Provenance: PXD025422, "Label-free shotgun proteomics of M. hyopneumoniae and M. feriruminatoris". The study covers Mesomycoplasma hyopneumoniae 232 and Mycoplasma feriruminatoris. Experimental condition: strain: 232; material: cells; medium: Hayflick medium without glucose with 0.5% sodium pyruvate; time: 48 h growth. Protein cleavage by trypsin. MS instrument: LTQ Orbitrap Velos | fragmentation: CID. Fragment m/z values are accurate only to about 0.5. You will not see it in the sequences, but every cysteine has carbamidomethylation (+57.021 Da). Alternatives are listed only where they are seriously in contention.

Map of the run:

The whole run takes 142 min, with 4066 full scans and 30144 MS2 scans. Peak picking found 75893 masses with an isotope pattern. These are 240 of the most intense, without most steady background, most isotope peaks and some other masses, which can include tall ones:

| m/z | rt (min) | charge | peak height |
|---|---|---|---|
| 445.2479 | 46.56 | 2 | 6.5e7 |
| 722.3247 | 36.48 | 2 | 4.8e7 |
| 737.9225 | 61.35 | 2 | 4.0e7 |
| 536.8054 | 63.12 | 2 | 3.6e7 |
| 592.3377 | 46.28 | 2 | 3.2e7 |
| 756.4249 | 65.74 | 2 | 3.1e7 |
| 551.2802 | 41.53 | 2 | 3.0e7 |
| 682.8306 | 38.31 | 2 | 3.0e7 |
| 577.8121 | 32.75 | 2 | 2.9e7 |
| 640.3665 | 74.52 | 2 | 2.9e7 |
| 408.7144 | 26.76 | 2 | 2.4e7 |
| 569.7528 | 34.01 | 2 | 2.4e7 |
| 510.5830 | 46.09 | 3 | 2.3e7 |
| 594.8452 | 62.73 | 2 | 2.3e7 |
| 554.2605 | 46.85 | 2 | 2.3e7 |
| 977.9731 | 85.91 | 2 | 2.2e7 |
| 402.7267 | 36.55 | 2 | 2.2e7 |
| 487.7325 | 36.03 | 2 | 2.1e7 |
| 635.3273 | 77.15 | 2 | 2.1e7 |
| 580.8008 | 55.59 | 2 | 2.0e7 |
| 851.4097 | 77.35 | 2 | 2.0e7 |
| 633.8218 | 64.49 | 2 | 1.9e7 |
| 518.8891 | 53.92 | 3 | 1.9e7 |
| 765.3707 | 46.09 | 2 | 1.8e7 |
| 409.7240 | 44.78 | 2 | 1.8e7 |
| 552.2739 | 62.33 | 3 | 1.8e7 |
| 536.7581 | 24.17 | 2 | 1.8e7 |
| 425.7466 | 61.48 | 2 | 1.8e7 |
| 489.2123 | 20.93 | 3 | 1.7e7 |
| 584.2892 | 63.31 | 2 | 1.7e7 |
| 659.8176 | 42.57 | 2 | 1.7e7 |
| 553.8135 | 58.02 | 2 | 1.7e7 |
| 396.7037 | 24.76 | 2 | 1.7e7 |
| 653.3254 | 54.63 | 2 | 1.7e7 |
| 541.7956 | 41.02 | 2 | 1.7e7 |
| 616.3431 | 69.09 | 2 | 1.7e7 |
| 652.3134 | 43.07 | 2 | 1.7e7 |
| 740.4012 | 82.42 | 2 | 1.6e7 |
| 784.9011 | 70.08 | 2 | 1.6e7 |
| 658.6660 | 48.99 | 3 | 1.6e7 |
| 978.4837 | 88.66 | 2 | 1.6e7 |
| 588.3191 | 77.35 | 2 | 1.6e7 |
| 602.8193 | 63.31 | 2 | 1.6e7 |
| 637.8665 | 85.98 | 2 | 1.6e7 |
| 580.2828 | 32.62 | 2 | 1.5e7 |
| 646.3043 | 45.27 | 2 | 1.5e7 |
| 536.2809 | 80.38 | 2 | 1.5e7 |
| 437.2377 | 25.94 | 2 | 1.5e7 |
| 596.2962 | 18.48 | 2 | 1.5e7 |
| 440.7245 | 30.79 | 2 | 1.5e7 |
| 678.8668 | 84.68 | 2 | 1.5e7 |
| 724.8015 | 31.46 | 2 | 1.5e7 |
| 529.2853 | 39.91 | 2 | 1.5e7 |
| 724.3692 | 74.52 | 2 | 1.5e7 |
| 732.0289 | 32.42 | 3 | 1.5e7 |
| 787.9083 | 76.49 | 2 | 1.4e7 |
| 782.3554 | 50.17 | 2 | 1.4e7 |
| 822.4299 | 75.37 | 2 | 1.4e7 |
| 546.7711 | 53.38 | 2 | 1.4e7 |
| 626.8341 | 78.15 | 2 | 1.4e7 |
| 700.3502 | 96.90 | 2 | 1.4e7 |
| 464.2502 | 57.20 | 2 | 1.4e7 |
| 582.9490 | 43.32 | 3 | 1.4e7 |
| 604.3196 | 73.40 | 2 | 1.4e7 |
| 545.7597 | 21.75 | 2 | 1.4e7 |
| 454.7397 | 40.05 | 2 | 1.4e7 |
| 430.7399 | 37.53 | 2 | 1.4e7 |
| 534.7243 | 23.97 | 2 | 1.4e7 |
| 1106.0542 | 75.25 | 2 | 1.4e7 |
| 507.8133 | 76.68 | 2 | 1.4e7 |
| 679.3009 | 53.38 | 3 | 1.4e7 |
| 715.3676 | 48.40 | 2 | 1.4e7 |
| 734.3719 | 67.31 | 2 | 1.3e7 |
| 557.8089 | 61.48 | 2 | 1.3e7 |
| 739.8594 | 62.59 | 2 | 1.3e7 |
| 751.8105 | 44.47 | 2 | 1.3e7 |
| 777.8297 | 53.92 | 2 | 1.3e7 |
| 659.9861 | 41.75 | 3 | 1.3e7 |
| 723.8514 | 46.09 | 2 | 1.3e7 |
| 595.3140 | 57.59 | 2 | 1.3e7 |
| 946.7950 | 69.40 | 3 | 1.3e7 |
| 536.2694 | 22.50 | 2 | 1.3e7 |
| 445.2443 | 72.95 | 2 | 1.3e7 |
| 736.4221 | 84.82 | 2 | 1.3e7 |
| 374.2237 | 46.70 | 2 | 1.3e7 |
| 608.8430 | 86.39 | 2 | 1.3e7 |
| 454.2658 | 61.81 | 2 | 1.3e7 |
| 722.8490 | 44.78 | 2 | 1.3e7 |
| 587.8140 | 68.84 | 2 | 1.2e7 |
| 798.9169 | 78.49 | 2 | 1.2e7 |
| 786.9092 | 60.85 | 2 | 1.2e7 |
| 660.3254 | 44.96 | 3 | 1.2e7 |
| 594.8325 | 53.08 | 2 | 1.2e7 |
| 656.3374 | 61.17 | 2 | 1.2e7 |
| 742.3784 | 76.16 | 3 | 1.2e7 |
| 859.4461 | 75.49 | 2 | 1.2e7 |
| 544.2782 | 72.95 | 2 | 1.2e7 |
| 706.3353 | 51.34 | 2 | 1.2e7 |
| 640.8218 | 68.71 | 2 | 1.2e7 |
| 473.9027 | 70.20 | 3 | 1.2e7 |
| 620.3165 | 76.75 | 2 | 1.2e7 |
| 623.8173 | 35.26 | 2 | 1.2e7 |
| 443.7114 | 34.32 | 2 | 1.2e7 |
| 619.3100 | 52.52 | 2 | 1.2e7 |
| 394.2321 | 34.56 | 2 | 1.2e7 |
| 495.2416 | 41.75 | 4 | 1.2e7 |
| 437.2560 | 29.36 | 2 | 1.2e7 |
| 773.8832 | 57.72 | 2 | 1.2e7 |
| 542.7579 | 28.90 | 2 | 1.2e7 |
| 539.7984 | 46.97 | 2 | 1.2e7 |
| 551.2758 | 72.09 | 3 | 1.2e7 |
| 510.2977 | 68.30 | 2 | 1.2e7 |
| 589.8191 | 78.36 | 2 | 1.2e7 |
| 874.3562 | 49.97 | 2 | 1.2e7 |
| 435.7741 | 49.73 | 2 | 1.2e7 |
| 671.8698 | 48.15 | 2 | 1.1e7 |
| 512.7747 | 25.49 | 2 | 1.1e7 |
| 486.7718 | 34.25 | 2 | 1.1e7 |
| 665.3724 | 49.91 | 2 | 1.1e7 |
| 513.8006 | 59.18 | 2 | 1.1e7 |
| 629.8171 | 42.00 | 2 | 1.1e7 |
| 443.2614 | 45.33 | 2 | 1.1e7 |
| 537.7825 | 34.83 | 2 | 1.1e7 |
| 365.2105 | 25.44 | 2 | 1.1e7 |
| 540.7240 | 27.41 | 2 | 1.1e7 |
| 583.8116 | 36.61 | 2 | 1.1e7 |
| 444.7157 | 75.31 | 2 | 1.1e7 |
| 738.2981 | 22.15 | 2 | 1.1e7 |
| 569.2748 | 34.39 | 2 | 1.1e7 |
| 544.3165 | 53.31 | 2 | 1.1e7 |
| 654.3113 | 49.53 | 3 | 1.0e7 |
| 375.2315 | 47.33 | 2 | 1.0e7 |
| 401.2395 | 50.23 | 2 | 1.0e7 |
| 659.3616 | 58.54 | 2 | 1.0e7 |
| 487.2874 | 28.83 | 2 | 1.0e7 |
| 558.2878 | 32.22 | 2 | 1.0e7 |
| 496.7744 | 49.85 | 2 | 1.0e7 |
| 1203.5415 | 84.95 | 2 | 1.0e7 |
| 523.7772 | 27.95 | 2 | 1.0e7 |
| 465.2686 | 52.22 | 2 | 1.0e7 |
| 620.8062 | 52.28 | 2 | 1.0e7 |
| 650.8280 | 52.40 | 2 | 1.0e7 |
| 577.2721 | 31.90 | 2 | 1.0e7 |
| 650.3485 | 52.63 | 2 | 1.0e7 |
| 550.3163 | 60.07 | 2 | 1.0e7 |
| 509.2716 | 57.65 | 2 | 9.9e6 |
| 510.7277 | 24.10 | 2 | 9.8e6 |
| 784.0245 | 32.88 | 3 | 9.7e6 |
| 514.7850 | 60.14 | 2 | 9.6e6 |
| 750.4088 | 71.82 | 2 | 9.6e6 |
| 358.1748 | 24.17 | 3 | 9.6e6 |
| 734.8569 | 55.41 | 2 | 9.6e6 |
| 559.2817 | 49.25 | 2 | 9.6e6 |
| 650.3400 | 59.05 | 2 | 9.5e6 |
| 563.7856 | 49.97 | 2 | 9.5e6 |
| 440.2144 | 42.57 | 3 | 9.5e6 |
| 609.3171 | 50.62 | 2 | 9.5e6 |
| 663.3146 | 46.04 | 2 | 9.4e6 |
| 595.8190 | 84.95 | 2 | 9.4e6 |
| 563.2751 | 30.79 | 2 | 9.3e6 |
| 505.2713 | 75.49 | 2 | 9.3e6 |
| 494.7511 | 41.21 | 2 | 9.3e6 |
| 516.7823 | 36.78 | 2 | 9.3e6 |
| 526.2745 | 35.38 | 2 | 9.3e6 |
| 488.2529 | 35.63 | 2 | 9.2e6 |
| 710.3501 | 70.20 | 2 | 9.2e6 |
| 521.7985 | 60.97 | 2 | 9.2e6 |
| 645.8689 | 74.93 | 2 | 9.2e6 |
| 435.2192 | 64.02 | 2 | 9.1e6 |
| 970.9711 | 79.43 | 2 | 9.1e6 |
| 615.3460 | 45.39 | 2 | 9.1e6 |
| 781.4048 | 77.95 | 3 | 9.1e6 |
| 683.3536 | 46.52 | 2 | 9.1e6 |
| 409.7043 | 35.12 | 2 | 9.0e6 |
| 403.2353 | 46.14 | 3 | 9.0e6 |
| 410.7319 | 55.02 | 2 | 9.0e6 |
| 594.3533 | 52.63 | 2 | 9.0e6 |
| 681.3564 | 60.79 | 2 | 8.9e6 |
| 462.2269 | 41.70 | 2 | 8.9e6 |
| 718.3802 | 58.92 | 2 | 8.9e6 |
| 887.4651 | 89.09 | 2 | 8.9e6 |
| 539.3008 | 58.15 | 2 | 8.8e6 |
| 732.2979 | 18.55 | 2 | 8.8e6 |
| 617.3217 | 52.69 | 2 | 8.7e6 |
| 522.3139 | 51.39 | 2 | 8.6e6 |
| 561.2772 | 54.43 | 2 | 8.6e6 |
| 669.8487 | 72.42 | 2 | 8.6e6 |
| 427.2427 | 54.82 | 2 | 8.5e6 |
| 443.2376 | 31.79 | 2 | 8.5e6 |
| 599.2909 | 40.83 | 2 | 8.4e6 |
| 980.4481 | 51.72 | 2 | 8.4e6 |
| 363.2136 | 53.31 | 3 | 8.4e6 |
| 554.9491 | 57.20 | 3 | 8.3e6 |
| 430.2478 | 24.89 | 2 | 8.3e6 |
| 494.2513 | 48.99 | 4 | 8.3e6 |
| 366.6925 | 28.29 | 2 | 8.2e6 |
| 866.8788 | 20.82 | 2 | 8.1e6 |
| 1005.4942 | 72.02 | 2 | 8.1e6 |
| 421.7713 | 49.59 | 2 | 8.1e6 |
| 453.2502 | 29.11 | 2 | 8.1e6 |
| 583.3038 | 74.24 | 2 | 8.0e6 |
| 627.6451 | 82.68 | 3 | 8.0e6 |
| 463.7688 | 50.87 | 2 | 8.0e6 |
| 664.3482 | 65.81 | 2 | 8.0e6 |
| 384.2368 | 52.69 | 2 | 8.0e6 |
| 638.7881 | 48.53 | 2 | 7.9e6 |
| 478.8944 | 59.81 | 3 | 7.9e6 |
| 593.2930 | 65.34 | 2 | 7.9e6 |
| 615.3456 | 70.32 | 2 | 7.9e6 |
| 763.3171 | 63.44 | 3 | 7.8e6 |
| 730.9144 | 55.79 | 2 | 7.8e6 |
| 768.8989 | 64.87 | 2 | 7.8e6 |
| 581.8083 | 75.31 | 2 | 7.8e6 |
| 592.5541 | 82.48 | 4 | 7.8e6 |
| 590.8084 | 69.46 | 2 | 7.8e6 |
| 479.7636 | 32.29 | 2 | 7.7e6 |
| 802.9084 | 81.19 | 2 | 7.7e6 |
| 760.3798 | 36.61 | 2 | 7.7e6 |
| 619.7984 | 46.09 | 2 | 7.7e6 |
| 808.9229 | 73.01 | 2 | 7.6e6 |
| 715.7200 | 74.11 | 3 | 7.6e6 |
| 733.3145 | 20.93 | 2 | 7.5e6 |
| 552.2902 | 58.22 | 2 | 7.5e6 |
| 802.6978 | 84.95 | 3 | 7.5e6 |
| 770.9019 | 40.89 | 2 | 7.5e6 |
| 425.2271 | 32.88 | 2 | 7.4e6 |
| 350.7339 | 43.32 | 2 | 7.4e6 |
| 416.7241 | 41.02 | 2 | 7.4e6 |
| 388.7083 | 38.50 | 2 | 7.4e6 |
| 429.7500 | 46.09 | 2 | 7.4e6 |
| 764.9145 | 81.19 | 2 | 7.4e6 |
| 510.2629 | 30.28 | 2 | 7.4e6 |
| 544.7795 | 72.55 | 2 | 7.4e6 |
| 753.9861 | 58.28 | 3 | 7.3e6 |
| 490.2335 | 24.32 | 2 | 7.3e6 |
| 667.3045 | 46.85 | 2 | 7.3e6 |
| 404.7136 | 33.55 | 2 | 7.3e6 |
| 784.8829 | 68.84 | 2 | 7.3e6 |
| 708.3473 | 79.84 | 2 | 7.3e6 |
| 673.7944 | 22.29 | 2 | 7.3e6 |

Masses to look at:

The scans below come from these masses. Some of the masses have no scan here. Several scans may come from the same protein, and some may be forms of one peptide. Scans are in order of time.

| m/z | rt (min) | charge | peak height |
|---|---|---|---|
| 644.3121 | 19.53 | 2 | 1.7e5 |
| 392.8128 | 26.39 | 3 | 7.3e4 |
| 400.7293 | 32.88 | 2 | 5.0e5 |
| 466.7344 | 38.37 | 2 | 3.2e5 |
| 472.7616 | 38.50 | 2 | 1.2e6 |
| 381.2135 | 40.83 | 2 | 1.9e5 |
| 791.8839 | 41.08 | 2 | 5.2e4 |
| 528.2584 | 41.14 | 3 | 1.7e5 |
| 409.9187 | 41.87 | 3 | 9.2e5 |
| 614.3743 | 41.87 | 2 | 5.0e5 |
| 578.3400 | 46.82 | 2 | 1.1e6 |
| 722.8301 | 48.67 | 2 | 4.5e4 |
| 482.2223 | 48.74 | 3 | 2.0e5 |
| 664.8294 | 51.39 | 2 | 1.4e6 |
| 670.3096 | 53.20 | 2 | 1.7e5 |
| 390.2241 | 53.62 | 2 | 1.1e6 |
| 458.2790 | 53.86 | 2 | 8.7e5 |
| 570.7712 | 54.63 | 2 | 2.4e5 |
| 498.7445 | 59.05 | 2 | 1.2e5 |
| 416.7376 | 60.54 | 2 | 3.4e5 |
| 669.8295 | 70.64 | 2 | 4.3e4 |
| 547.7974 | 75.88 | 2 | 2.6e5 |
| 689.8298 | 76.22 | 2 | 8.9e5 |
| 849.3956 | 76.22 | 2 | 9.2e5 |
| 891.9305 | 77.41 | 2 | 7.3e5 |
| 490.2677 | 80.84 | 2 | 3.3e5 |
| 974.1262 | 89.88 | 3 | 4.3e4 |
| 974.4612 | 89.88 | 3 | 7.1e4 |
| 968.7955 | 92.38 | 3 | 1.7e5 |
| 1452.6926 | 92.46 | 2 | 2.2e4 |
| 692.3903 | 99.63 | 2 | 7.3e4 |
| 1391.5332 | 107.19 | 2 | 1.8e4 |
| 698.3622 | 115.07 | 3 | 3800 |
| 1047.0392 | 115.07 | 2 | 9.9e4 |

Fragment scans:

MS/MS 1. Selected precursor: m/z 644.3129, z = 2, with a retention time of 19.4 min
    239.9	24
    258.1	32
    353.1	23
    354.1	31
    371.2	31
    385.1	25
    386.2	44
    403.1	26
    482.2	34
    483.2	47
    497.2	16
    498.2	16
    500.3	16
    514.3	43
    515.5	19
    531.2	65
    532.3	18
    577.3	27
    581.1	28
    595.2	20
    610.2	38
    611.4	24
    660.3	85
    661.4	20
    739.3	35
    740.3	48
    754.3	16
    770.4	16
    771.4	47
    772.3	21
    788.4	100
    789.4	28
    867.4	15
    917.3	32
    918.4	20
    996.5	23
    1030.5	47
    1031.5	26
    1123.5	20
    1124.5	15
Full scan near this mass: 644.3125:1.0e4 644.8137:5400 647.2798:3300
Peak identities:
403.1: y3
531.2: y4
660.3: y5
788.4: y6
917.3: y7
1030.5: y8
258.1: b2
371.2: b3
500.3: b4
385.1: y3-H2O
514.3: y4-NH3
770.4: y6-H2O
239.9: b2-H2O
353.1: b3-H2O
354.1: b3-NH3
482.2: b4-H2O
483.2: b4-NH3
610.2: b5-H2O
739.3: b6-H2O
867.4: b7-H2O
996.5: b8-NH3
1123.5: b9-H2O
532.3: y4 iso1
661.4: y5 iso1
789.4: y6 iso1
918.4: y7 iso1
1031.5: y8 iso1
Candidate peptides:
1) QELEQEQQQK, 0.99
Protein: Uncharacterized protein (mhp290, Q601B2, Mesomycoplasma hyopneumoniae)

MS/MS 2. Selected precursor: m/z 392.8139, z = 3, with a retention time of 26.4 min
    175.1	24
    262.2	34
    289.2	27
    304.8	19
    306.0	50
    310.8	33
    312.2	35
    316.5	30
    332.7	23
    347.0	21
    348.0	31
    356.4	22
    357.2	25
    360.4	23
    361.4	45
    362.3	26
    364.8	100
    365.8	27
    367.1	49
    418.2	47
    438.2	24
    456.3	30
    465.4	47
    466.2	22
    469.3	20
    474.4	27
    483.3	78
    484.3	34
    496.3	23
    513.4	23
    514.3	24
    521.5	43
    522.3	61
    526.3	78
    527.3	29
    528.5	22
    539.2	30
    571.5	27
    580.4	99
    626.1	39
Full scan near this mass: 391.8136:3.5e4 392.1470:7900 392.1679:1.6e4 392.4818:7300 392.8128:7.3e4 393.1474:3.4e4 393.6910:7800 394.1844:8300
Peak identities: none made
Candidate peptides: no reliable match

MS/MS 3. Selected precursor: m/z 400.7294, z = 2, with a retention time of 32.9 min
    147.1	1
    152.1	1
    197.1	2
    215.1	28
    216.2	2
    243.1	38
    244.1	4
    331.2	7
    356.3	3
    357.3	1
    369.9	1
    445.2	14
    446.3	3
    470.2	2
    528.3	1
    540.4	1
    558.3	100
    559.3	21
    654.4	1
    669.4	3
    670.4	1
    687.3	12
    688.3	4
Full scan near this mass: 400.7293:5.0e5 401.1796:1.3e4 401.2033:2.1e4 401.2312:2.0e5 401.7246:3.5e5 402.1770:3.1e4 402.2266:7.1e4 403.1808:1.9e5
Peak identities:
147.1: y1
331.2: y3
445.2: y4
558.3: y5
687.3: y6
243.1: b2
356.3: b3
470.2: b4
654.4: b6
669.4: y6-H2O
215.1: a2
446.3: y4 iso1
559.3: y5 iso1
688.3: y6 iso1
Candidate peptides:
1) LEINPSK, 0.99
Protein: Transmembrane protein (mhp482, Q600H3, Mesomycoplasma hyopneumoniae)

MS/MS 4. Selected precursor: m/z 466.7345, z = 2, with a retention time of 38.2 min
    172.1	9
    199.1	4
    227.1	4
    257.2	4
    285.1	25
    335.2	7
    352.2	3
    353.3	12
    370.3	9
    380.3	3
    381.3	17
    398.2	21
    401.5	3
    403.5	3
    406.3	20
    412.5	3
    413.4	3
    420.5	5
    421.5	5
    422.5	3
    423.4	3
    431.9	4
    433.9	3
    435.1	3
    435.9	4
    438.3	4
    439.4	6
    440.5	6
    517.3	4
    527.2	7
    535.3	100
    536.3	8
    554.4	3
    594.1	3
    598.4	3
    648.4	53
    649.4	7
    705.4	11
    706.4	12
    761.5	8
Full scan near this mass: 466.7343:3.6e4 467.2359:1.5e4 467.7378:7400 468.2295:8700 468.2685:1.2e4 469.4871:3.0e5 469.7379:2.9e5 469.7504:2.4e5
Peak identities:
335.2: y2
406.3: y3
535.3: y4
648.4: y5
761.5: y6
438.3: y7^2+
172.1: b2
285.1: b3
398.2: b4
527.2: b5
598.4: b6
517.3: y4-H2O
380.3: b4-H2O
257.2: a3
370.3: a4
381.3: b4-NH3 or y6^2+
536.3: y4 iso1
649.4: y5 iso1
Candidate peptides:
1) GNLIEACR, 0.99
Protein: nicotinate phosphoribosyltransferase (mhp408, Q600P7, Mesomycoplasma hyopneumoniae)

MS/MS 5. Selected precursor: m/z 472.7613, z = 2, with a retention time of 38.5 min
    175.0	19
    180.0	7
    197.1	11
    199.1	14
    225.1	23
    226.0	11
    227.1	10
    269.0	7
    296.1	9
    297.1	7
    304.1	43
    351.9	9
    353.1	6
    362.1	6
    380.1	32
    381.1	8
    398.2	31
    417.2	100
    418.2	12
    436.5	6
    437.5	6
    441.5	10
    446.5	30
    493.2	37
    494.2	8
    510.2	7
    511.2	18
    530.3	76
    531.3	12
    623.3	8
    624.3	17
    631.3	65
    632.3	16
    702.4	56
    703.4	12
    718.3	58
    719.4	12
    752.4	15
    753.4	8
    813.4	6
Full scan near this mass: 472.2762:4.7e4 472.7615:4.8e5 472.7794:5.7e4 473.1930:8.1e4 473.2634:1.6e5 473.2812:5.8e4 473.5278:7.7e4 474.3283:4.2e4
Peak identities:
175.0: y1
304.1: y2
417.2: y3
530.3: y4
631.3: y5
702.4: y6
351.9: y6^2+
225.1: b2-H2O
296.1: b3-H2O
398.2: b4-NH3
510.2: b5-H2O
511.2: b5-NH3
623.3: b6-H2O
624.3: b6-NH3
752.4: b7-H2O
418.2: y3 iso1
531.3: y4 iso1
632.3: y5 iso1
703.4: y6 iso1
Candidate peptides:
1) QNATLLER, 0.99
Protein: Single-stranded DNA-binding protein (mhp306, Q600Z7, Mesomycoplasma hyopneumoniae)

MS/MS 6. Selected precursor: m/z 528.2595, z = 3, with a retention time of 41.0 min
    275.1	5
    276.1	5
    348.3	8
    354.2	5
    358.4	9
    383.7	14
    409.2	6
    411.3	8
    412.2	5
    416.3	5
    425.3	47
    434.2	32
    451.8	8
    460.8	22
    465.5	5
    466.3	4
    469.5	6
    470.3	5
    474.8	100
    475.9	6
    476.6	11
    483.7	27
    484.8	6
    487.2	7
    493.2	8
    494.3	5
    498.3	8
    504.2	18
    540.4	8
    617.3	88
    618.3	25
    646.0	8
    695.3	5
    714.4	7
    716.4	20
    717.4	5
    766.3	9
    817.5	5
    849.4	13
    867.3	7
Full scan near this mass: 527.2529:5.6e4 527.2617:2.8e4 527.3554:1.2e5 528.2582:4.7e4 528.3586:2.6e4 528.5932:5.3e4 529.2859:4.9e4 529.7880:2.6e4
Peak identities:
276.1: y2
504.2: y4
617.3: y5
716.4: y6
817.5: y7
409.2: y7^2+
275.1: b2
695.3: b6
348.3: b6^2+
766.3: b7
383.7: b7^2+
867.3: b8
434.2: b8^2+
483.7: b9^2+
540.4: b10^2+
487.2: y4-NH3
493.2: y9-H2O^2+
849.4: b8-H2O
425.3: b8-H2O^2+
474.8: b9-H2O^2+
646.0: y12-H2O^2+ or b12-NH3^2+
618.3: y5 iso1
717.4: y6 iso1
Candidate peptides:
1) HHFSADATVLNNEK, 0.99
Protein: nicotinate phosphoribosyltransferase (mhp408, Q600P7, Mesomycoplasma hyopneumoniae)

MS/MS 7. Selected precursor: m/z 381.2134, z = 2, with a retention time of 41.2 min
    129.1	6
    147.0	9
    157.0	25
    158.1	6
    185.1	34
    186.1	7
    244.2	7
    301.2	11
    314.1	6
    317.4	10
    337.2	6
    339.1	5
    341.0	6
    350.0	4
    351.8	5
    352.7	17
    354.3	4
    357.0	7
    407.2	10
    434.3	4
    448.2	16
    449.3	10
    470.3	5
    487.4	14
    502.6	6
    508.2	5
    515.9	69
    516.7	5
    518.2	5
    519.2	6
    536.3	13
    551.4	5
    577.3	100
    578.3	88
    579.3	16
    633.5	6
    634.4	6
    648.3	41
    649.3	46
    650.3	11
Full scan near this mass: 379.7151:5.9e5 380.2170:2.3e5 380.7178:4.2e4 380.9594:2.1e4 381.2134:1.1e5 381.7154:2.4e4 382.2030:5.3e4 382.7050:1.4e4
Peak identities:
147.0: y1
244.2: y2
301.2: y3
448.2: y4
577.3: y5
648.3: y6
185.1: b2
314.1: b3
518.2: b5
129.1: y1-H2O
157.0: a2
Candidate peptides:
1) LAEFGPK, 0.99
Protein: nicotinate phosphoribosyltransferase (mhp408, Q600P7, Mesomycoplasma hyopneumoniae)

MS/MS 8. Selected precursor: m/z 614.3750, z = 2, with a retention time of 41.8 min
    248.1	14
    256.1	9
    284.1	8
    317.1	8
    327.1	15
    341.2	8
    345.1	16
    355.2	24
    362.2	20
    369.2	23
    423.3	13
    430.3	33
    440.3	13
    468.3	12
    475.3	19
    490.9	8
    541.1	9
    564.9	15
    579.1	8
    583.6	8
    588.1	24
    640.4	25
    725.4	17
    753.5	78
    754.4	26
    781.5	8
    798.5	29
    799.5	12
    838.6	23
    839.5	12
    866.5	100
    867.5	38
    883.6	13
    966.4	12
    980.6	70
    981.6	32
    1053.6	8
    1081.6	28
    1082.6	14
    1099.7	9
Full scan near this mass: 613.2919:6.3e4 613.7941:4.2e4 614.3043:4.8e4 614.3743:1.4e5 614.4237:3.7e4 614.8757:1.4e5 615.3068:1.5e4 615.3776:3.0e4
Peak identities:
248.1: y2
362.2: y3
475.3: y4
798.5: y7
564.9: y10^2+
430.3: b4
640.4: b6
753.5: b7
866.5: b8
980.6: b9
490.9: b9^2+
1081.6: b10
345.1: y3-NH3
781.5: y7-NH3
256.1: b3-H2O
725.4: a7
838.6: a8
1053.6: a10
754.4: b7 iso1
799.5: y7 iso1
867.5: b8 iso1
981.6: b9 iso1
1082.6: b10 iso1
Candidate peptides:
1) VSSRPILLNTK, 0.99
Protein: Single-stranded DNA-binding protein (mhp306, Q600Z7, Mesomycoplasma hyopneumoniae)

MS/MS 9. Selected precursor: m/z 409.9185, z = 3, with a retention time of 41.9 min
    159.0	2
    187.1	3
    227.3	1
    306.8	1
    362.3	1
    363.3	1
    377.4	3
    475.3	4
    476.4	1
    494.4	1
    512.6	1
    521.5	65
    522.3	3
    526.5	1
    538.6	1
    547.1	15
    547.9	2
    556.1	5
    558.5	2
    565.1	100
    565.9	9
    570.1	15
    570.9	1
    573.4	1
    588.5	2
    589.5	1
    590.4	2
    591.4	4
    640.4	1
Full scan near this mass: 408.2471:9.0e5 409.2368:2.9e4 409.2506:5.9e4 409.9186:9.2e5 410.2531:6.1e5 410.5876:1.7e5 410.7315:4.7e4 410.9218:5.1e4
Peak identities:
475.3: y4
521.5: y9^2+
565.1: y10^2+
187.1: b2
377.4: b7^2+
556.1: y10-H2O^2+
476.4: y4 iso1
Candidate peptides:
1) VSSRPILLNTK, 0.99
Protein: Single-stranded DNA-binding protein (mhp306, Q600Z7, Mesomycoplasma hyopneumoniae)

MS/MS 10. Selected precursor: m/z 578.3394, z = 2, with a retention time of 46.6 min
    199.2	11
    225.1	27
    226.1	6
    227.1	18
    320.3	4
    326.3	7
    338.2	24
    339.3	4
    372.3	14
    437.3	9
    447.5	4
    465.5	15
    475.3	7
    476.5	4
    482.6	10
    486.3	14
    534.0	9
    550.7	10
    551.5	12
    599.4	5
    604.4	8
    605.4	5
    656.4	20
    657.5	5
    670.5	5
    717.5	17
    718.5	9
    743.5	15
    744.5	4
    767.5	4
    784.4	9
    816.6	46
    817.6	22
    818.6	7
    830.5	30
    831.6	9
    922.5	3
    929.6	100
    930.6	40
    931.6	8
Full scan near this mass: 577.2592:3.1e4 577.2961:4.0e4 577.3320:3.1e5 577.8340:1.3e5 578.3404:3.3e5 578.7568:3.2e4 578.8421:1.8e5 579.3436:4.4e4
Peak identities:
372.3: y3
486.3: y4
599.4: y5
656.4: y6
743.5: y7
830.5: y8
929.6: y9
465.5: y9^2+
227.1: b2
326.3: b3
670.5: b7
784.4: b8
767.5: b8-NH3
199.2: a2
657.5: y6 iso1
744.5: y7 iso1
831.6: y8 iso1
930.6: y9 iso1
Candidate peptides:
1) IIVSSGLNPQK, 0.99
Protein: nicotinate phosphoribosyltransferase (mhp408, Q600P7, Mesomycoplasma hyopneumoniae)

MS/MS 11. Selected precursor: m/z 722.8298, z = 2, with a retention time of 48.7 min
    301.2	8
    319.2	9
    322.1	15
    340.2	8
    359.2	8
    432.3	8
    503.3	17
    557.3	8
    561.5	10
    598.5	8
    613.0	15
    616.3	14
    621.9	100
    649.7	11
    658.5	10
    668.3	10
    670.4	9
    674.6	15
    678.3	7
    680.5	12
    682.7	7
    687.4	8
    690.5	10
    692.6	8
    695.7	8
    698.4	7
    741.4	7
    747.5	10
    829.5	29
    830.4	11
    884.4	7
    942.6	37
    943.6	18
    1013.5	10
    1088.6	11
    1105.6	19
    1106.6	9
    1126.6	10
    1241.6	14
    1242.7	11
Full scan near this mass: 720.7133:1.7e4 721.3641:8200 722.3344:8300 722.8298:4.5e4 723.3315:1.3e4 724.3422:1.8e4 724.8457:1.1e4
Peak identities:
319.2: y3
432.3: y4
561.5: y5
698.4: y6
829.5: y7
942.6: y8
1105.6: y9
1242.7: y10
621.9: y10^2+
340.2: b3
503.3: b4
616.3: b5
747.5: b6
884.4: b7
1013.5: b8
1126.6: b9
1241.6: b10
301.2: y3-H2O
680.5: y6-H2O
1088.6: y9-NH3
613.0: y10-H2O^2+
670.4: y11-H2O^2+
322.1: b3-H2O
598.5: b5-H2O
830.4: y7 iso1
943.6: y8 iso1
1106.6: y9 iso1
Candidate peptides:
1) SDHYLMHEIDGK, 0.99
Protein: nicotinate phosphoribosyltransferase (mhp408, Q600P7, Mesomycoplasma hyopneumoniae)

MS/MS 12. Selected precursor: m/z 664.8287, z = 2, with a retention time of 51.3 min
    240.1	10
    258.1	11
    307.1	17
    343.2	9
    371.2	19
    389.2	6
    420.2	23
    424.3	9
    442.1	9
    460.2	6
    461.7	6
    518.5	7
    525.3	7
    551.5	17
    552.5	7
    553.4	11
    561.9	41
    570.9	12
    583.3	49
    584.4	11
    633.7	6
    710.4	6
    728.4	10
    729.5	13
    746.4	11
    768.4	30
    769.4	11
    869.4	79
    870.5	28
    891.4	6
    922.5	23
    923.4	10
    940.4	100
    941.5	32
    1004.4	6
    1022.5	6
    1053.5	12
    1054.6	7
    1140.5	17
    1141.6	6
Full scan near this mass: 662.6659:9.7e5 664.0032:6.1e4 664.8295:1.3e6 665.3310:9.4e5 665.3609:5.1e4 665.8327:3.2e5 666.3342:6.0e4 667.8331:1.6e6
Peak identities:
307.1: y2
420.2: y3
583.3: y4
768.4: y6
869.4: y7
940.4: y8
1053.5: y9
1140.5: y10
570.9: y10^2+
389.2: b4
460.2: b5
746.4: b8
1022.5: b10
922.5: y8-H2O
461.7: y8-H2O^2+
561.9: y10-H2O^2+
258.1: b3-H2O
371.2: b4-H2O
442.1: b5-H2O
728.4: b8-H2O
891.4: b9-H2O
1004.4: b10-H2O
584.4: y4 iso1
769.4: y6 iso1
870.5: y7 iso1
941.5: y8 iso1
1054.6: y9 iso1
1141.6: y10 iso1
Candidate peptides:
1) STSIATNAYLCK, 0.99
Protein: nicotinate phosphoribosyltransferase (mhp408, Q600P7, Mesomycoplasma hyopneumoniae)

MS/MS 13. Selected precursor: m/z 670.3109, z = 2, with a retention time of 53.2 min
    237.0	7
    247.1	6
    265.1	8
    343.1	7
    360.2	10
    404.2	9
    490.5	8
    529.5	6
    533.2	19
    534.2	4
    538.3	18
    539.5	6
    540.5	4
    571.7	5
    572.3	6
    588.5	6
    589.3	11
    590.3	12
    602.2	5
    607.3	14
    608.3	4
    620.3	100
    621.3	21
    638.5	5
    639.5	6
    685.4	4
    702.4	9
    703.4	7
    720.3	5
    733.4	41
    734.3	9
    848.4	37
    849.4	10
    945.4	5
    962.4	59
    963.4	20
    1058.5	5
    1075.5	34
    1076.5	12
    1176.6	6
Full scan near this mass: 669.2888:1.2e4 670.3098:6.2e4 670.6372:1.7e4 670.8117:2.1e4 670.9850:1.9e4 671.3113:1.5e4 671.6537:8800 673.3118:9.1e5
Peak identities:
404.2: y3
533.2: y4
620.3: y5
733.4: y6
848.4: y7
962.4: y8
1075.5: y9
538.3: y9^2+
1176.6: y10
265.1: b2
607.3: b5
720.3: b6
602.2: y5-H2O
945.4: y8-NH3
1058.5: y9-NH3
247.1: b2-H2O
360.2: b3-H2O
589.3: b5-H2O
590.3: b5-NH3
702.4: b6-H2O
237.0: a2
534.2: y4 iso1
608.3: b5 iso1
621.3: y5 iso1
734.3: y6 iso1
849.4: y7 iso1
963.4: y8 iso1
1076.5: y9 iso1
Candidate peptides:
1) YTINDLSENDR, 0.99
Protein: a variant or close relative of Uncharacterized protein (mhp290, Q601B2, Mesomycoplasma hyopneumoniae)

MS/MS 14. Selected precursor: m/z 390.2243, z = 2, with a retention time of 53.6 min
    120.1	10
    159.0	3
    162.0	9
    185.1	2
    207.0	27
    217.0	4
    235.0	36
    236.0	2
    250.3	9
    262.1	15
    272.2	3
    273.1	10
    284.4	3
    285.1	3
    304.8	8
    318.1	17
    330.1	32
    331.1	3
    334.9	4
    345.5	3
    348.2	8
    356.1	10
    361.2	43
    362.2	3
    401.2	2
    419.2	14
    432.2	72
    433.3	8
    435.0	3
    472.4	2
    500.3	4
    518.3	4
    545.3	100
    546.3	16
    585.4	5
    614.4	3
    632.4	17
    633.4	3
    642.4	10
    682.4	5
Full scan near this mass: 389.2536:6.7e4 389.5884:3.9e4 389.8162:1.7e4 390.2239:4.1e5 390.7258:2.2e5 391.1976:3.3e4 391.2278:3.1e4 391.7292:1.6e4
Peak identities:
262.1: y2
361.2: y3
432.2: y4
545.3: y5
273.1: y5^2+
632.4: y6
235.0: b2
348.2: b3
419.2: b4
518.3: b5
614.4: y6-H2O
217.0: b2-H2O
330.1: b3-H2O
401.2: b4-H2O
500.3: b5-H2O
207.0: a2
362.2: y3 iso1
433.3: y4 iso1
546.3: y5 iso1
633.4: y6 iso1
Candidate peptides:
1) FSLAVSR, 0.99
Protein: Single-stranded DNA-binding protein (mhp306, Q600Z7, Mesomycoplasma hyopneumoniae)

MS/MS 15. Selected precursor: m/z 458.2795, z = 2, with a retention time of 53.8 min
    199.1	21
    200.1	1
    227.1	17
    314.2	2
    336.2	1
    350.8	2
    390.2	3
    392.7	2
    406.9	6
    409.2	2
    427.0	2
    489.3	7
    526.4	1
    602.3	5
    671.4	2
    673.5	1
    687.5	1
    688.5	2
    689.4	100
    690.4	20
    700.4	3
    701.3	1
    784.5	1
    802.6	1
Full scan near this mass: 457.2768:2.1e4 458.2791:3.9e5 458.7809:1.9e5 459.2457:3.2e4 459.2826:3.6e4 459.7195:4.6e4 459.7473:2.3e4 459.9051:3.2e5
Peak identities:
390.2: y3
489.3: y4
602.3: y5
689.4: y6
227.1: b2
314.2: b3
526.4: b5
409.2: b4-H2O
199.1: a2
690.4: y6 iso1
Candidate peptides:
1) LISLVNEK, 0.99
Protein: nicotinate phosphoribosyltransferase (mhp408, Q600P7, Mesomycoplasma hyopneumoniae)

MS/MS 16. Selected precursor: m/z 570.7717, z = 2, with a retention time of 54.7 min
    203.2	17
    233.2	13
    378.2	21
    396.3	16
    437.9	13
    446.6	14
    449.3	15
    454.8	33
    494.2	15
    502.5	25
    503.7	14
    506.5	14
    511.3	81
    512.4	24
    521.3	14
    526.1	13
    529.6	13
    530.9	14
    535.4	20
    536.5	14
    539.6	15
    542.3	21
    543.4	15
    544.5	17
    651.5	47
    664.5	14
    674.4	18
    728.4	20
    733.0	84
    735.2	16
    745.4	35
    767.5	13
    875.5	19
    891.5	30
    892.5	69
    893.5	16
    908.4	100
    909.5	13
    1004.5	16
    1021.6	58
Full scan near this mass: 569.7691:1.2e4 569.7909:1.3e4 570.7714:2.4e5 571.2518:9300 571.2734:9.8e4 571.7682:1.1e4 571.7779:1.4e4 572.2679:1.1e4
Peak identities:
233.2: y2
396.3: y3
674.4: b6
745.4: b7
908.4: b8
1021.6: b9
378.2: y3-H2O
449.3: y4-H2O
542.3: b5-H2O
728.4: b7-NH3
891.5: b8-NH3
1004.5: b9-NH3
203.2: a2
909.5: b8 iso1
Candidate peptides:
1) VMNNTNAYLT, 0.90
Protein: Single-stranded DNA-binding protein (mhp306, Q600Z7, Mesomycoplasma hyopneumoniae)

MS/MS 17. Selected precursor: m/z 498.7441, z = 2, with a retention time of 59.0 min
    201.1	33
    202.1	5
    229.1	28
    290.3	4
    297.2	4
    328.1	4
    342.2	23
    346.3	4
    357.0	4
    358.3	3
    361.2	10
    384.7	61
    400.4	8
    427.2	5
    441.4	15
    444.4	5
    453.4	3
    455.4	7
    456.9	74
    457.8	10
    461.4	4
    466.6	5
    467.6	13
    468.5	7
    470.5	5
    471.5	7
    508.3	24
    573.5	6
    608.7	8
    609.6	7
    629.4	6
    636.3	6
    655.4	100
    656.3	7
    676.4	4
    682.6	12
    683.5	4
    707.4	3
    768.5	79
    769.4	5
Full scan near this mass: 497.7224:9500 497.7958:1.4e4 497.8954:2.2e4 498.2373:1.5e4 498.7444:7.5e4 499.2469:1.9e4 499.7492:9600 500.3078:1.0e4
Peak identities:
290.3: y2
361.2: y3
508.3: y4
655.4: y5
768.5: y6
384.7: y6^2+
441.4: y7^2+
229.1: b2
342.2: b3
636.3: b5
707.4: b6
201.1: a2
656.3: y5 iso1
769.4: y6 iso1
Candidate peptides:
1) DIIFM[+15.9949]ADR, 0.99
Protein: nicotinate phosphoribosyltransferase (mhp408, Q600P7, Mesomycoplasma hyopneumoniae)

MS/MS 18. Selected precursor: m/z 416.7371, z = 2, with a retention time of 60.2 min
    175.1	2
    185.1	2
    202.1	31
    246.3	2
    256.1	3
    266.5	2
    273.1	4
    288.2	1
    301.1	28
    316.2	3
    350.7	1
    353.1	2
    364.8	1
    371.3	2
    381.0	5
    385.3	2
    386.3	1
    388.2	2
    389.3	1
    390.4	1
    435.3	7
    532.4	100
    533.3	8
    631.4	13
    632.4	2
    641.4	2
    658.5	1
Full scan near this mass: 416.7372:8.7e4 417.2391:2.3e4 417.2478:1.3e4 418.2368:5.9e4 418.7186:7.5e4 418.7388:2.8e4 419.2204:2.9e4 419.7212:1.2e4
Peak identities:
175.1: y1
288.2: y2
435.3: y3
532.4: y4
631.4: y5
316.2: y5^2+
202.1: b2
301.1: b3
273.1: a3
533.3: y4 iso1
632.4: y5 iso1
Candidate peptides:
1) SNVPFLR, 0.99
Protein: Single-stranded DNA-binding protein (mhp306, Q600Z7, Mesomycoplasma hyopneumoniae)

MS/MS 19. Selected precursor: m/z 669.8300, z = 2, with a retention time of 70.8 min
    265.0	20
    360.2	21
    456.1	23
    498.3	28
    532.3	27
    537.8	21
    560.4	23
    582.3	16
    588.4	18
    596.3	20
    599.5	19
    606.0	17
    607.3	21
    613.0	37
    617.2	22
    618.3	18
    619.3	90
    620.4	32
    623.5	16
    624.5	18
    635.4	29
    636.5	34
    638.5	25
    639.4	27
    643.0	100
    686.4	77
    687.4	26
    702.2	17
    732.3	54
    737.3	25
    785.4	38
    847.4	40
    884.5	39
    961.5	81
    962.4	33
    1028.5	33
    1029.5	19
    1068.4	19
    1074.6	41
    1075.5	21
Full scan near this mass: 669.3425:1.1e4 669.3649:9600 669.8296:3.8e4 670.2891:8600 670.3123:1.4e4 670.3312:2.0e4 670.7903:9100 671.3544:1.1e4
Peak identities:
532.3: y4
619.3: y5
732.3: y6
847.4: y7
961.5: y8
1074.6: y9
537.8: y9^2+
588.4: y10^2+
607.3: b5
360.2: b3-H2O
620.4: y5 iso1
962.4: y8 iso1
1075.5: y9 iso1
Candidate peptides:
1) YTINDLSEIDR, 0.99
Protein: Uncharacterized protein (mhp290, Q601B2, Mesomycoplasma hyopneumoniae)

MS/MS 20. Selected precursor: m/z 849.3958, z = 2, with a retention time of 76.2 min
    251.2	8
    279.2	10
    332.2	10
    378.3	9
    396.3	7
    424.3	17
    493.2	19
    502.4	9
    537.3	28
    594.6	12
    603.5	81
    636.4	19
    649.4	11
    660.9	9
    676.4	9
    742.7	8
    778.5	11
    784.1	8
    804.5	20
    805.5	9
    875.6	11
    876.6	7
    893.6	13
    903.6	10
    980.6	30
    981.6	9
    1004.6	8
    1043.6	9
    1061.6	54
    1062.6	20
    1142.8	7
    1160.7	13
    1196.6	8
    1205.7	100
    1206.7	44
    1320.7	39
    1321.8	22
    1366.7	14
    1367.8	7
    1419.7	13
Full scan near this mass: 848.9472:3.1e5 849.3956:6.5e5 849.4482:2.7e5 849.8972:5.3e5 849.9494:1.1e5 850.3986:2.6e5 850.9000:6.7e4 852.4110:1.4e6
Peak identities:
332.2: y3
502.4: y5
649.4: y6
778.5: y7
893.6: y8
980.6: y9
1205.7: y11
603.5: y11^2+
1320.7: y12
660.9: y12^2+
1419.7: y13
784.1: y14^2+
279.2: b2
378.3: b3
493.2: b4
1196.6: b10
1366.7: b12
875.6: y8-H2O
594.6: y11-H2O^2+
251.2: a2
981.6: y9 iso1
1206.7: y11 iso1
1321.8: y12 iso1
1367.8: b12 iso1
Candidate peptides:
1) MFVDPQSDEFGINAK, 0.99
Protein: nicotinate phosphoribosyltransferase (mhp408, Q600P7, Mesomycoplasma hyopneumoniae)

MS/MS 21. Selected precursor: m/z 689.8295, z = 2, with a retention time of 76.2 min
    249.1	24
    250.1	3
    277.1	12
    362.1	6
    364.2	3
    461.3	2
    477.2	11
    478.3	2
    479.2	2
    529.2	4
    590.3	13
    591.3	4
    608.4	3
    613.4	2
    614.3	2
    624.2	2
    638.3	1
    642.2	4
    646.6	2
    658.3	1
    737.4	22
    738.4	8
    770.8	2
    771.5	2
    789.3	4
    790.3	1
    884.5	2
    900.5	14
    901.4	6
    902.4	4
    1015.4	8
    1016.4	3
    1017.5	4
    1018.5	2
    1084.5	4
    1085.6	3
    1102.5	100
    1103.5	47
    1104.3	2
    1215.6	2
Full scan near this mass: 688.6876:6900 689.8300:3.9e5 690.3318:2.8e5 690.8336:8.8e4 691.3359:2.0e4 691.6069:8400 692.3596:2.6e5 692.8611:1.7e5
Peak identities:
362.1: y3
477.2: y4
590.3: y5
737.4: y6
900.5: y7
1015.4: y8
1102.5: y9
1215.6: y10
608.4: y10^2+
277.1: b2
364.2: b3
479.2: b4
642.2: b5
789.3: b6
902.4: b7
1017.5: b8
1084.5: y9-H2O
461.3: b4-H2O
624.2: b5-H2O
884.5: b7-H2O
249.1: a2
614.3: a5
478.3: y4 iso1
591.3: y5 iso1
738.4: y6 iso1
790.3: b6 iso1
901.4: y7 iso1
1016.4: y8 iso1
1018.5: b8 iso1
1085.6: y9-H2O iso1
1103.5: y9 iso1
Candidate peptides:
1) YISDYFLDSQK, 0.99
Protein: nicotinate phosphoribosyltransferase (mhp408, Q600P7, Mesomycoplasma hyopneumoniae)

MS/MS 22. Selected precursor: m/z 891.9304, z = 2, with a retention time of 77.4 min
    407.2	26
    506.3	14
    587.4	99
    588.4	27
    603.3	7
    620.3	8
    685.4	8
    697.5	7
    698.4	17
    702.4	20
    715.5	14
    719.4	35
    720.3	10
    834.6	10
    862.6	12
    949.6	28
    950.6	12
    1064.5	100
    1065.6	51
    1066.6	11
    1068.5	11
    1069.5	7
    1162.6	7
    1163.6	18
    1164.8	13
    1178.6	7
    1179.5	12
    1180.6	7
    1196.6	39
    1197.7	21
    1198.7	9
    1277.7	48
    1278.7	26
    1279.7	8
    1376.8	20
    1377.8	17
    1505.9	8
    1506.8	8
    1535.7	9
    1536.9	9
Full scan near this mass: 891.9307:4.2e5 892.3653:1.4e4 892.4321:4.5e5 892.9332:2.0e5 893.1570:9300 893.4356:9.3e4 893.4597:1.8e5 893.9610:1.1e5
Peak identities:
587.4: y5
715.5: y6
862.6: y7
949.6: y8
1064.5: y9
1163.6: y10
1277.7: y11
1376.8: y12
1505.9: y13
407.2: b3
506.3: b4
620.3: b5
719.4: b6
834.6: b7
1068.5: b9
1196.6: b10
1535.7: b13
697.5: y6-H2O
698.4: y6-NH3
603.3: b5-NH3
702.4: b6-NH3
1178.6: b10-H2O
1179.5: b10-NH3
588.4: y5 iso1
720.3: b6 iso1
950.6: y8 iso1
1065.6: y9 iso1
1069.5: b9 iso1
1164.8: y10 iso1
1180.6: b10-NH3 iso1
1197.7: b10 iso1
1278.7: y11 iso1
1377.8: y12 iso1
1506.8: y13 iso1
1536.9: b13 iso1
Candidate peptides:
1) NYEVNVDSFQPLETK, 0.99
Protein: Single-stranded DNA-binding protein (mhp306, Q600Z7, Mesomycoplasma hyopneumoniae)

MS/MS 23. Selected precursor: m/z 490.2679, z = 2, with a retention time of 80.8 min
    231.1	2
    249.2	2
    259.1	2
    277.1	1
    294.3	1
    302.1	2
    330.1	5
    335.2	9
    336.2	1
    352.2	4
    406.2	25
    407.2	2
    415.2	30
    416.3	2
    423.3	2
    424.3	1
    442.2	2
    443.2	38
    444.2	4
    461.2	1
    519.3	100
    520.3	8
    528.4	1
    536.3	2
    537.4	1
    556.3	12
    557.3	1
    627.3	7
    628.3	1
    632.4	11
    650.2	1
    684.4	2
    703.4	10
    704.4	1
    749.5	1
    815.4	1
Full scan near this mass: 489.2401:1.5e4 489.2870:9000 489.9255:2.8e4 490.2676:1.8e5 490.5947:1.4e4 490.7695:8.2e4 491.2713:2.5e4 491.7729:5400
Peak identities:
335.2: y3
406.2: y4
519.3: y5
632.4: y6
703.4: y7
352.2: y7^2+
259.1: b2-H2O
330.1: b3-H2O
443.2: b4-H2O
556.3: b5-H2O
627.3: b6-H2O
684.4: b7-H2O
249.2: a2
407.2: y4 iso1
520.3: y5 iso1
557.3: b5-H2O iso1
628.3: b6-H2O iso1
704.4: y7 iso1
Candidate peptides:
1) EFAILAGMK, 0.99
Protein: nicotinate phosphoribosyltransferase (mhp408, Q600P7, Mesomycoplasma hyopneumoniae)

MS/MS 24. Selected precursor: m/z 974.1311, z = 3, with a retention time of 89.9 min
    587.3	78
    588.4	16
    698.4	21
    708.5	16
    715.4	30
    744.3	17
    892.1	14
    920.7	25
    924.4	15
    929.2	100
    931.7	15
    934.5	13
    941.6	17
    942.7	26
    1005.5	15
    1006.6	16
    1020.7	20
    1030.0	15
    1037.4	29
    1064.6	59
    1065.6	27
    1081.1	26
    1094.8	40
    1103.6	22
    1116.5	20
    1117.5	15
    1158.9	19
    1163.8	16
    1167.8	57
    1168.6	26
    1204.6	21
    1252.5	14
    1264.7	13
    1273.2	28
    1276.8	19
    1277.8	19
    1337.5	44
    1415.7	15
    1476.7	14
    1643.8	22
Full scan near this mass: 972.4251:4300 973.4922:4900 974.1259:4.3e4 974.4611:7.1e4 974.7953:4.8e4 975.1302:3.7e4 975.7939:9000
Compared with scan 22, the neutral mass is about 1137.53 Da heavier. Recurring here: scan 22's y5, y6, y9 and y10. Shifted by that mass: that scan's b4 to 1643.8 (b14 here).
Peak identities:
587.3: y5
715.4: y6
1064.6: y9
1163.8: y10
892.1: y15^2+
942.7: y16^2+
1116.5: y19^2+
924.4: b8
1037.4: b9
1252.5: b11
1415.7: b12
708.5: b12^2+
1643.8: b14
929.2: b16^2+
1030.0: b18^2+
1103.6: b19^2+
1167.8: b20^2+
698.4: y6-NH3
1094.8: b19-H2O^2+
744.3: b7-NH3 or y13-H2O^2+
1337.5: b23^2+ or y23^2+
588.4: y5 iso1
1065.6: y9 iso1
Candidate peptides:
1) VM[+15.9949]NNTNAYLTNYEVNVDSFQPLETK, 0.99
Protein: Single-stranded DNA-binding protein (mhp306, Q600Z7, Mesomycoplasma hyopneumoniae)

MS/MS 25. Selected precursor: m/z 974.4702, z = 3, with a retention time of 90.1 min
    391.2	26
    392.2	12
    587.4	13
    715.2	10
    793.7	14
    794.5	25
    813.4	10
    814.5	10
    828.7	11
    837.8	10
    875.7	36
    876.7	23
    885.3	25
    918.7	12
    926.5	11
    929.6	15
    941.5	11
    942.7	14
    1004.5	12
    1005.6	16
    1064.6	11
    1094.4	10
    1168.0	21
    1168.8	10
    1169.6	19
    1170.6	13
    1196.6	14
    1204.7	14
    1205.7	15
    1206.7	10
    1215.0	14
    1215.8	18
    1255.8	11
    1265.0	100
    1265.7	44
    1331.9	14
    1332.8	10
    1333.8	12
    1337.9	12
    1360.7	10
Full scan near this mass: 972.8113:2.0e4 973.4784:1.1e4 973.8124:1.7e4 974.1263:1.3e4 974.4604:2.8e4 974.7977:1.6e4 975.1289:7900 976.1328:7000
Peak identities:
587.4: y5
715.2: y6
1064.6: y9
942.7: y16^2+
1337.9: y23^2+
1168.0: b20^2+
813.4: b14-H2O^2+
Candidate peptides:
1) VM[+15.9949]NNTNAYLTNYEVNVDSFQPLETK picked at isotope +1, 0.15
2) VM[+15.9949]NNTN[+0.9840]AYLTNYEVNVDSFQPLETK, 0.10
3) VM[+15.9949]NN[+0.9840]TNAYLTNYEVNVDSFQPLETK, 0.10
4) VM[+15.9949]NNTNAYLTNYEVN[+0.9840]VDSFQPLETK, 0.10
5) none of these, 0.55
Protein: Single-stranded DNA-binding protein (mhp306, Q600Z7, Mesomycoplasma hyopneumoniae), if the peptide is right

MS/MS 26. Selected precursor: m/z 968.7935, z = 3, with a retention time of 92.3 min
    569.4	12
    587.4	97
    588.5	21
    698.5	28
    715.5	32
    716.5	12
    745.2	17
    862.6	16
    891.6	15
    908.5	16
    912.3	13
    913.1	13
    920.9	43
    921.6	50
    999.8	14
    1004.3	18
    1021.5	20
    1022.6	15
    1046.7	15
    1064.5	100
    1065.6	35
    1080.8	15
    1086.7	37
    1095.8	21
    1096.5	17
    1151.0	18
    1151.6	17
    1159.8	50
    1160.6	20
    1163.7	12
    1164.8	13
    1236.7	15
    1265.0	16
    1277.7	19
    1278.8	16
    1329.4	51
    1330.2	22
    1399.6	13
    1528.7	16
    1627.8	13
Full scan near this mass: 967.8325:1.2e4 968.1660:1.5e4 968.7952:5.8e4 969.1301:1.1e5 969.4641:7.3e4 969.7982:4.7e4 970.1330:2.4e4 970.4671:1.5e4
Relative to scan 24, the neutral mass is about 16.01 Da lighter. Recurring here: scan 24's y5, y6, y9 and y10. Shifted by that mass: scan 24's b8 to 908.5, b9 to 1021.5, b11 to 1236.7, b12 to 1399.6, b14 to 1627.8.
Peak identities:
587.4: y5
715.5: y6
862.6: y7
1064.5: y9
1163.7: y10
1277.7: y11
1080.8: y18^2+
745.2: b7
908.5: b8
1021.5: b9
1236.7: b11
1399.6: b12
1528.7: b13
1627.8: b14
920.9: b16^2+
1095.8: b19^2+
1159.8: b20^2+
1265.0: b22^2+
1329.4: b23^2+
569.4: y5-H2O
698.5: y6-NH3
1046.7: y9-H2O
1086.7: b19-H2O^2+
588.5: y5 iso1
716.5: y6 iso1
1022.6: b9 iso1
1065.6: y9 iso1
1278.8: y11 iso1
Candidate peptides:
1) VMNNTNAYLTNYEVNVDSFQPLETK, 0.99
Protein: Single-stranded DNA-binding protein (mhp306, Q600Z7, Mesomycoplasma hyopneumoniae)

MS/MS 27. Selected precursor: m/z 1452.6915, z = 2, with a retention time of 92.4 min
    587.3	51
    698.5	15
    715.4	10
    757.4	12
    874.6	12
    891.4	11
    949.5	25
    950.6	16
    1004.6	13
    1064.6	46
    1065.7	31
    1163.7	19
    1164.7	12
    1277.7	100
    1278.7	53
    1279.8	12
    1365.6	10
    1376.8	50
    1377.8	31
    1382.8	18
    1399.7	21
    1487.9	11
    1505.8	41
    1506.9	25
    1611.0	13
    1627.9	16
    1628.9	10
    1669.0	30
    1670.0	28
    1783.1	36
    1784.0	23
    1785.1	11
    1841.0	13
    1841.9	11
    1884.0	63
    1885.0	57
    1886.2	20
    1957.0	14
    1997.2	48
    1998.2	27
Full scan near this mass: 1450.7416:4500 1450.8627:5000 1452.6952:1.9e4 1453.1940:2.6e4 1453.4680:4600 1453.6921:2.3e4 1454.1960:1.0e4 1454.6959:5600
Same neutral mass as scan 26, in a different charge state and at about the same time. Recurring here: that scan's b12, b14, y5, y6, y9, y10 and y11.
Peak identities:
587.3: y5
715.4: y6
949.5: y8
1064.6: y9
1163.7: y10
1277.7: y11
1376.8: y12
1505.8: y13
1669.0: y14
1783.1: y15
1884.0: y16
1997.2: y17
1399.7: b12
1627.9: b14
1841.0: b16
698.5: y6-NH3
1487.9: y13-H2O
891.4: b8-NH3
1004.6: b9-NH3
1382.8: b12-NH3
1611.0: b14-NH3
950.6: y8 iso1
1065.7: y9 iso1
1164.7: y10 iso1
1278.7: y11 iso1
1377.8: y12 iso1
1506.9: y13 iso1
1628.9: b14 iso1
1670.0: y14 iso1
1784.0: y15 iso1
1841.9: b16 iso1
1885.0: y16 iso1
1998.2: y17 iso1
Candidate peptides:
1) VMNNTNAYLTNYEVNVDSFQPLETK, 0.99
Protein: Single-stranded DNA-binding protein (mhp306, Q600Z7, Mesomycoplasma hyopneumoniae)

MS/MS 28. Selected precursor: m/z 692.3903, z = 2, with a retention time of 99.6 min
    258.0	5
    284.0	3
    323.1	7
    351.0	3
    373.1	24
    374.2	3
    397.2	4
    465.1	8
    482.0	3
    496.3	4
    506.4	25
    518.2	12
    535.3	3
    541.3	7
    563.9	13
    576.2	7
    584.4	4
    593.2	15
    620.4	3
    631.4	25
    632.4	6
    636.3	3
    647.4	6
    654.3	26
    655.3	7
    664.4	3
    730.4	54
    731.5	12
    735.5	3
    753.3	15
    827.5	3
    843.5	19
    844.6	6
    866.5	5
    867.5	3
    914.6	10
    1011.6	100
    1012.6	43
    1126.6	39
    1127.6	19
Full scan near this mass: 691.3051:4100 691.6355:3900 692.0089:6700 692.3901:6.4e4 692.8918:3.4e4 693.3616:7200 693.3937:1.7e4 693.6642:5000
Peak identities:
518.2: y4
631.4: y5
730.4: y6
843.5: y7
914.6: y8
1011.6: y9
506.4: y9^2+
1126.6: y10
563.9: y10^2+
620.4: y11^2+
258.0: b3
373.1: b4
541.3: b6
654.3: b7
753.3: b8
866.5: b9
636.3: b7-H2O
735.5: b8-H2O
374.2: b4 iso1
632.4: y5 iso1
655.3: b7 iso1
731.5: y6 iso1
844.6: y7 iso1
867.5: b9 iso1
1012.6: y9 iso1
1127.6: y10 iso1
Candidate peptides:
1) SGIDPAIVLEELK, 0.99
Protein: Uncharacterized protein (mhp290, Q601B2, Mesomycoplasma hyopneumoniae)

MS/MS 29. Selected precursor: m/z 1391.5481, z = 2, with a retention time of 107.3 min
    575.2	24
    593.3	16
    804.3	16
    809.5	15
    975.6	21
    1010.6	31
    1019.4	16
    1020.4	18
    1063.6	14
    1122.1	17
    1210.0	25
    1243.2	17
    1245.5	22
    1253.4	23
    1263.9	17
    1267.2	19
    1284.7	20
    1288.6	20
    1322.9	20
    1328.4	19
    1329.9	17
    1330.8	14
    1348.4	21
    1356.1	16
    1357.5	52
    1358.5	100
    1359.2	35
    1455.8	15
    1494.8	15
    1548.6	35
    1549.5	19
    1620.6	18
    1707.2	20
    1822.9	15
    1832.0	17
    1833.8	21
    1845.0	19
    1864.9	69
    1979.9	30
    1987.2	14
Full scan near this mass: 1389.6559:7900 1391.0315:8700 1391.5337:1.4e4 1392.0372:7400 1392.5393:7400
Peak identities:
575.2: y5
1019.4: y9
1548.6: y13
1348.4: b12
1549.5: y13 iso1
Candidate peptides:
1) NNSQDDEDPFADWDLSDIEPDNDD picked at isotope +1, 0.50
2) NNSQDDEDPFADWDLSDIEPDN[+0.9840]DD, 0.05
3) none of these, 0.45
Protein: Single-stranded DNA-binding protein (mhp306, Q600Z7, Mesomycoplasma hyopneumoniae), if the peptide is right

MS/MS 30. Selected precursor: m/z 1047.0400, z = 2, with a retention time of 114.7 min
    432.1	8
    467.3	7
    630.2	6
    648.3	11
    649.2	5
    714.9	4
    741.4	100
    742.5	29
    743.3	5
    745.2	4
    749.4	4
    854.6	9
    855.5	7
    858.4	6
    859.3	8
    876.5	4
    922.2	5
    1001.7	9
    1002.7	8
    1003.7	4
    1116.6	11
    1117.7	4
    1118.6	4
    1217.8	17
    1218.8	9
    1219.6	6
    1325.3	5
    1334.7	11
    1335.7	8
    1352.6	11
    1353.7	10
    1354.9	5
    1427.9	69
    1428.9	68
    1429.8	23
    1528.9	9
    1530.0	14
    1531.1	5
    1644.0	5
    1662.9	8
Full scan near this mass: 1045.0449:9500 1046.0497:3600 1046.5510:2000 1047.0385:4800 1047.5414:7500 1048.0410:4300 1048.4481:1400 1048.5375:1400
Peak identities:
432.1: y3
741.4: y6
854.6: y7
1001.7: y8
1116.6: y9
1217.8: y10
1427.9: y12
1528.9: y13
922.2: y16^2+
876.5: b8
1352.6: b12
648.3: b6-H2O
745.2: b7-H2O
858.4: b8-H2O
1334.7: b12-H2O
1644.0: b15-H2O
742.5: y6 iso1
1117.7: y9 iso1
1218.8: y10 iso1
1335.7: b12-H2O iso1
1353.7: b12 iso1
1428.9: y12 iso1
Candidate peptides:
1) YSQDATPITDFIPIVAWR, 0.99
Protein: Single-stranded DNA-binding protein (mhp306, Q600Z7, Mesomycoplasma hyopneumoniae)

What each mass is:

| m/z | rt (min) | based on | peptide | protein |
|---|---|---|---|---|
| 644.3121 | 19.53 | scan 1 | QELEQEQQQK | mhp290 |
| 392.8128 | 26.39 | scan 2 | unknown | - |
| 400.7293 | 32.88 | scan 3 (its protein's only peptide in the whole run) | LEINPSK | mhp482 (rests on one peptide) |
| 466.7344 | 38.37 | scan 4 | GNLIEACR | mhp408 |
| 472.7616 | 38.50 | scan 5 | QNATLLER | mhp306 |
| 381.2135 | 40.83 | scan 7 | LAEFGPK | mhp408 |
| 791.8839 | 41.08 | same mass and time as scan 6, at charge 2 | HHFSADATVLNNEK | mhp408 |
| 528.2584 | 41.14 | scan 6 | HHFSADATVLNNEK | mhp408 |
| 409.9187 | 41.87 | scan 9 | VSSRPILLNTK | mhp306 |
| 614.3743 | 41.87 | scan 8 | VSSRPILLNTK | mhp306 |
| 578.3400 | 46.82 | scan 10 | IIVSSGLNPQK | mhp408 |
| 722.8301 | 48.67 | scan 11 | SDHYLMHEIDGK | mhp408 |
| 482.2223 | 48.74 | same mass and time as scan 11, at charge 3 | SDHYLMHEIDGK | mhp408 |
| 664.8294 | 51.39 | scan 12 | STSIATNAYLCK | mhp408 |
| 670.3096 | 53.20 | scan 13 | YTINDLSENDR | a variant or close relative of mhp290 |
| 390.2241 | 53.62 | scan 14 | FSLAVSR | mhp306 |
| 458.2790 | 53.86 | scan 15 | LISLVNEK | mhp408 |
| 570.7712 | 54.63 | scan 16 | VMNNTNAYLT | mhp306 |
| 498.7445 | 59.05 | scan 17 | DIIFM[+15.9949]ADR | mhp408 |
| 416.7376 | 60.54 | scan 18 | SNVPFLR | mhp306 |
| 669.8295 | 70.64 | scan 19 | YTINDLSEIDR | mhp290 |
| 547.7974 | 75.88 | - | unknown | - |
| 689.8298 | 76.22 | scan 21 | YISDYFLDSQK | mhp408 |
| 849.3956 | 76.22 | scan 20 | MFVDPQSDEFGINAK | mhp408 |
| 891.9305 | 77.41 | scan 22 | NYEVNVDSFQPLETK | mhp306 |
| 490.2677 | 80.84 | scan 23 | EFAILAGMK | mhp408 |
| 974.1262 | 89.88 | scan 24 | VM[+15.9949]NNTNAYLTNYEVNVDSFQPLETK | mhp306 |
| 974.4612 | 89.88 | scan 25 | VM[+15.9949]NNTNAYLTNYEVNVDSFQPLETK picked at isotope +1 (only a guess) | mhp306, if the peptide is right |
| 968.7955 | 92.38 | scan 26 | VMNNTNAYLTNYEVNVDSFQPLETK | mhp306 |
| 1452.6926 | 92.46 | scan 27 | VMNNTNAYLTNYEVNVDSFQPLETK | mhp306 |
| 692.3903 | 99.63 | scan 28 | SGIDPAIVLEELK | mhp290 |
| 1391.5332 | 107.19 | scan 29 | NNSQDDEDPFADWDLSDIEPDNDD picked at isotope +1 (uncertain) | mhp306, if the peptide is right |
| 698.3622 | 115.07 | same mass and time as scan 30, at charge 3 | YSQDATPITDFIPIVAWR | mhp306 |
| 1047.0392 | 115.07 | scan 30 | YSQDATPITDFIPIVAWR | mhp306 |

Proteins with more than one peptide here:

- Scans 1, 13, 19 and 28: 4 peptides of Uncharacterized protein (mhp290, Q601B2, Mesomycoplasma hyopneumoniae) or of its close relatives.
- Scans 4, 6, 7, 10, 11, 12, 15, 17, 20, 21 and 23: 11 peptides of nicotinate phosphoribosyltransferase (mhp408, Q600P7, Mesomycoplasma hyopneumoniae). These scans cover residues 9-19, 39-47, 103-114, 121-140, 177-184, 213-219, 235-249, 268-278, 303-316 and 330-337 of its 337 residues.
- Scans 5, 8, 9, 14, 16, 18, 22, 24, 26, 27 and 30: 8 peptides of Single-stranded DNA-binding protein (mhp306, Q600Z7, Mesomycoplasma hyopneumoniae). These scans cover residues 10-34, 37-62 and 81-105 of its 186 residues. Scans 25 and 29 may belong here too.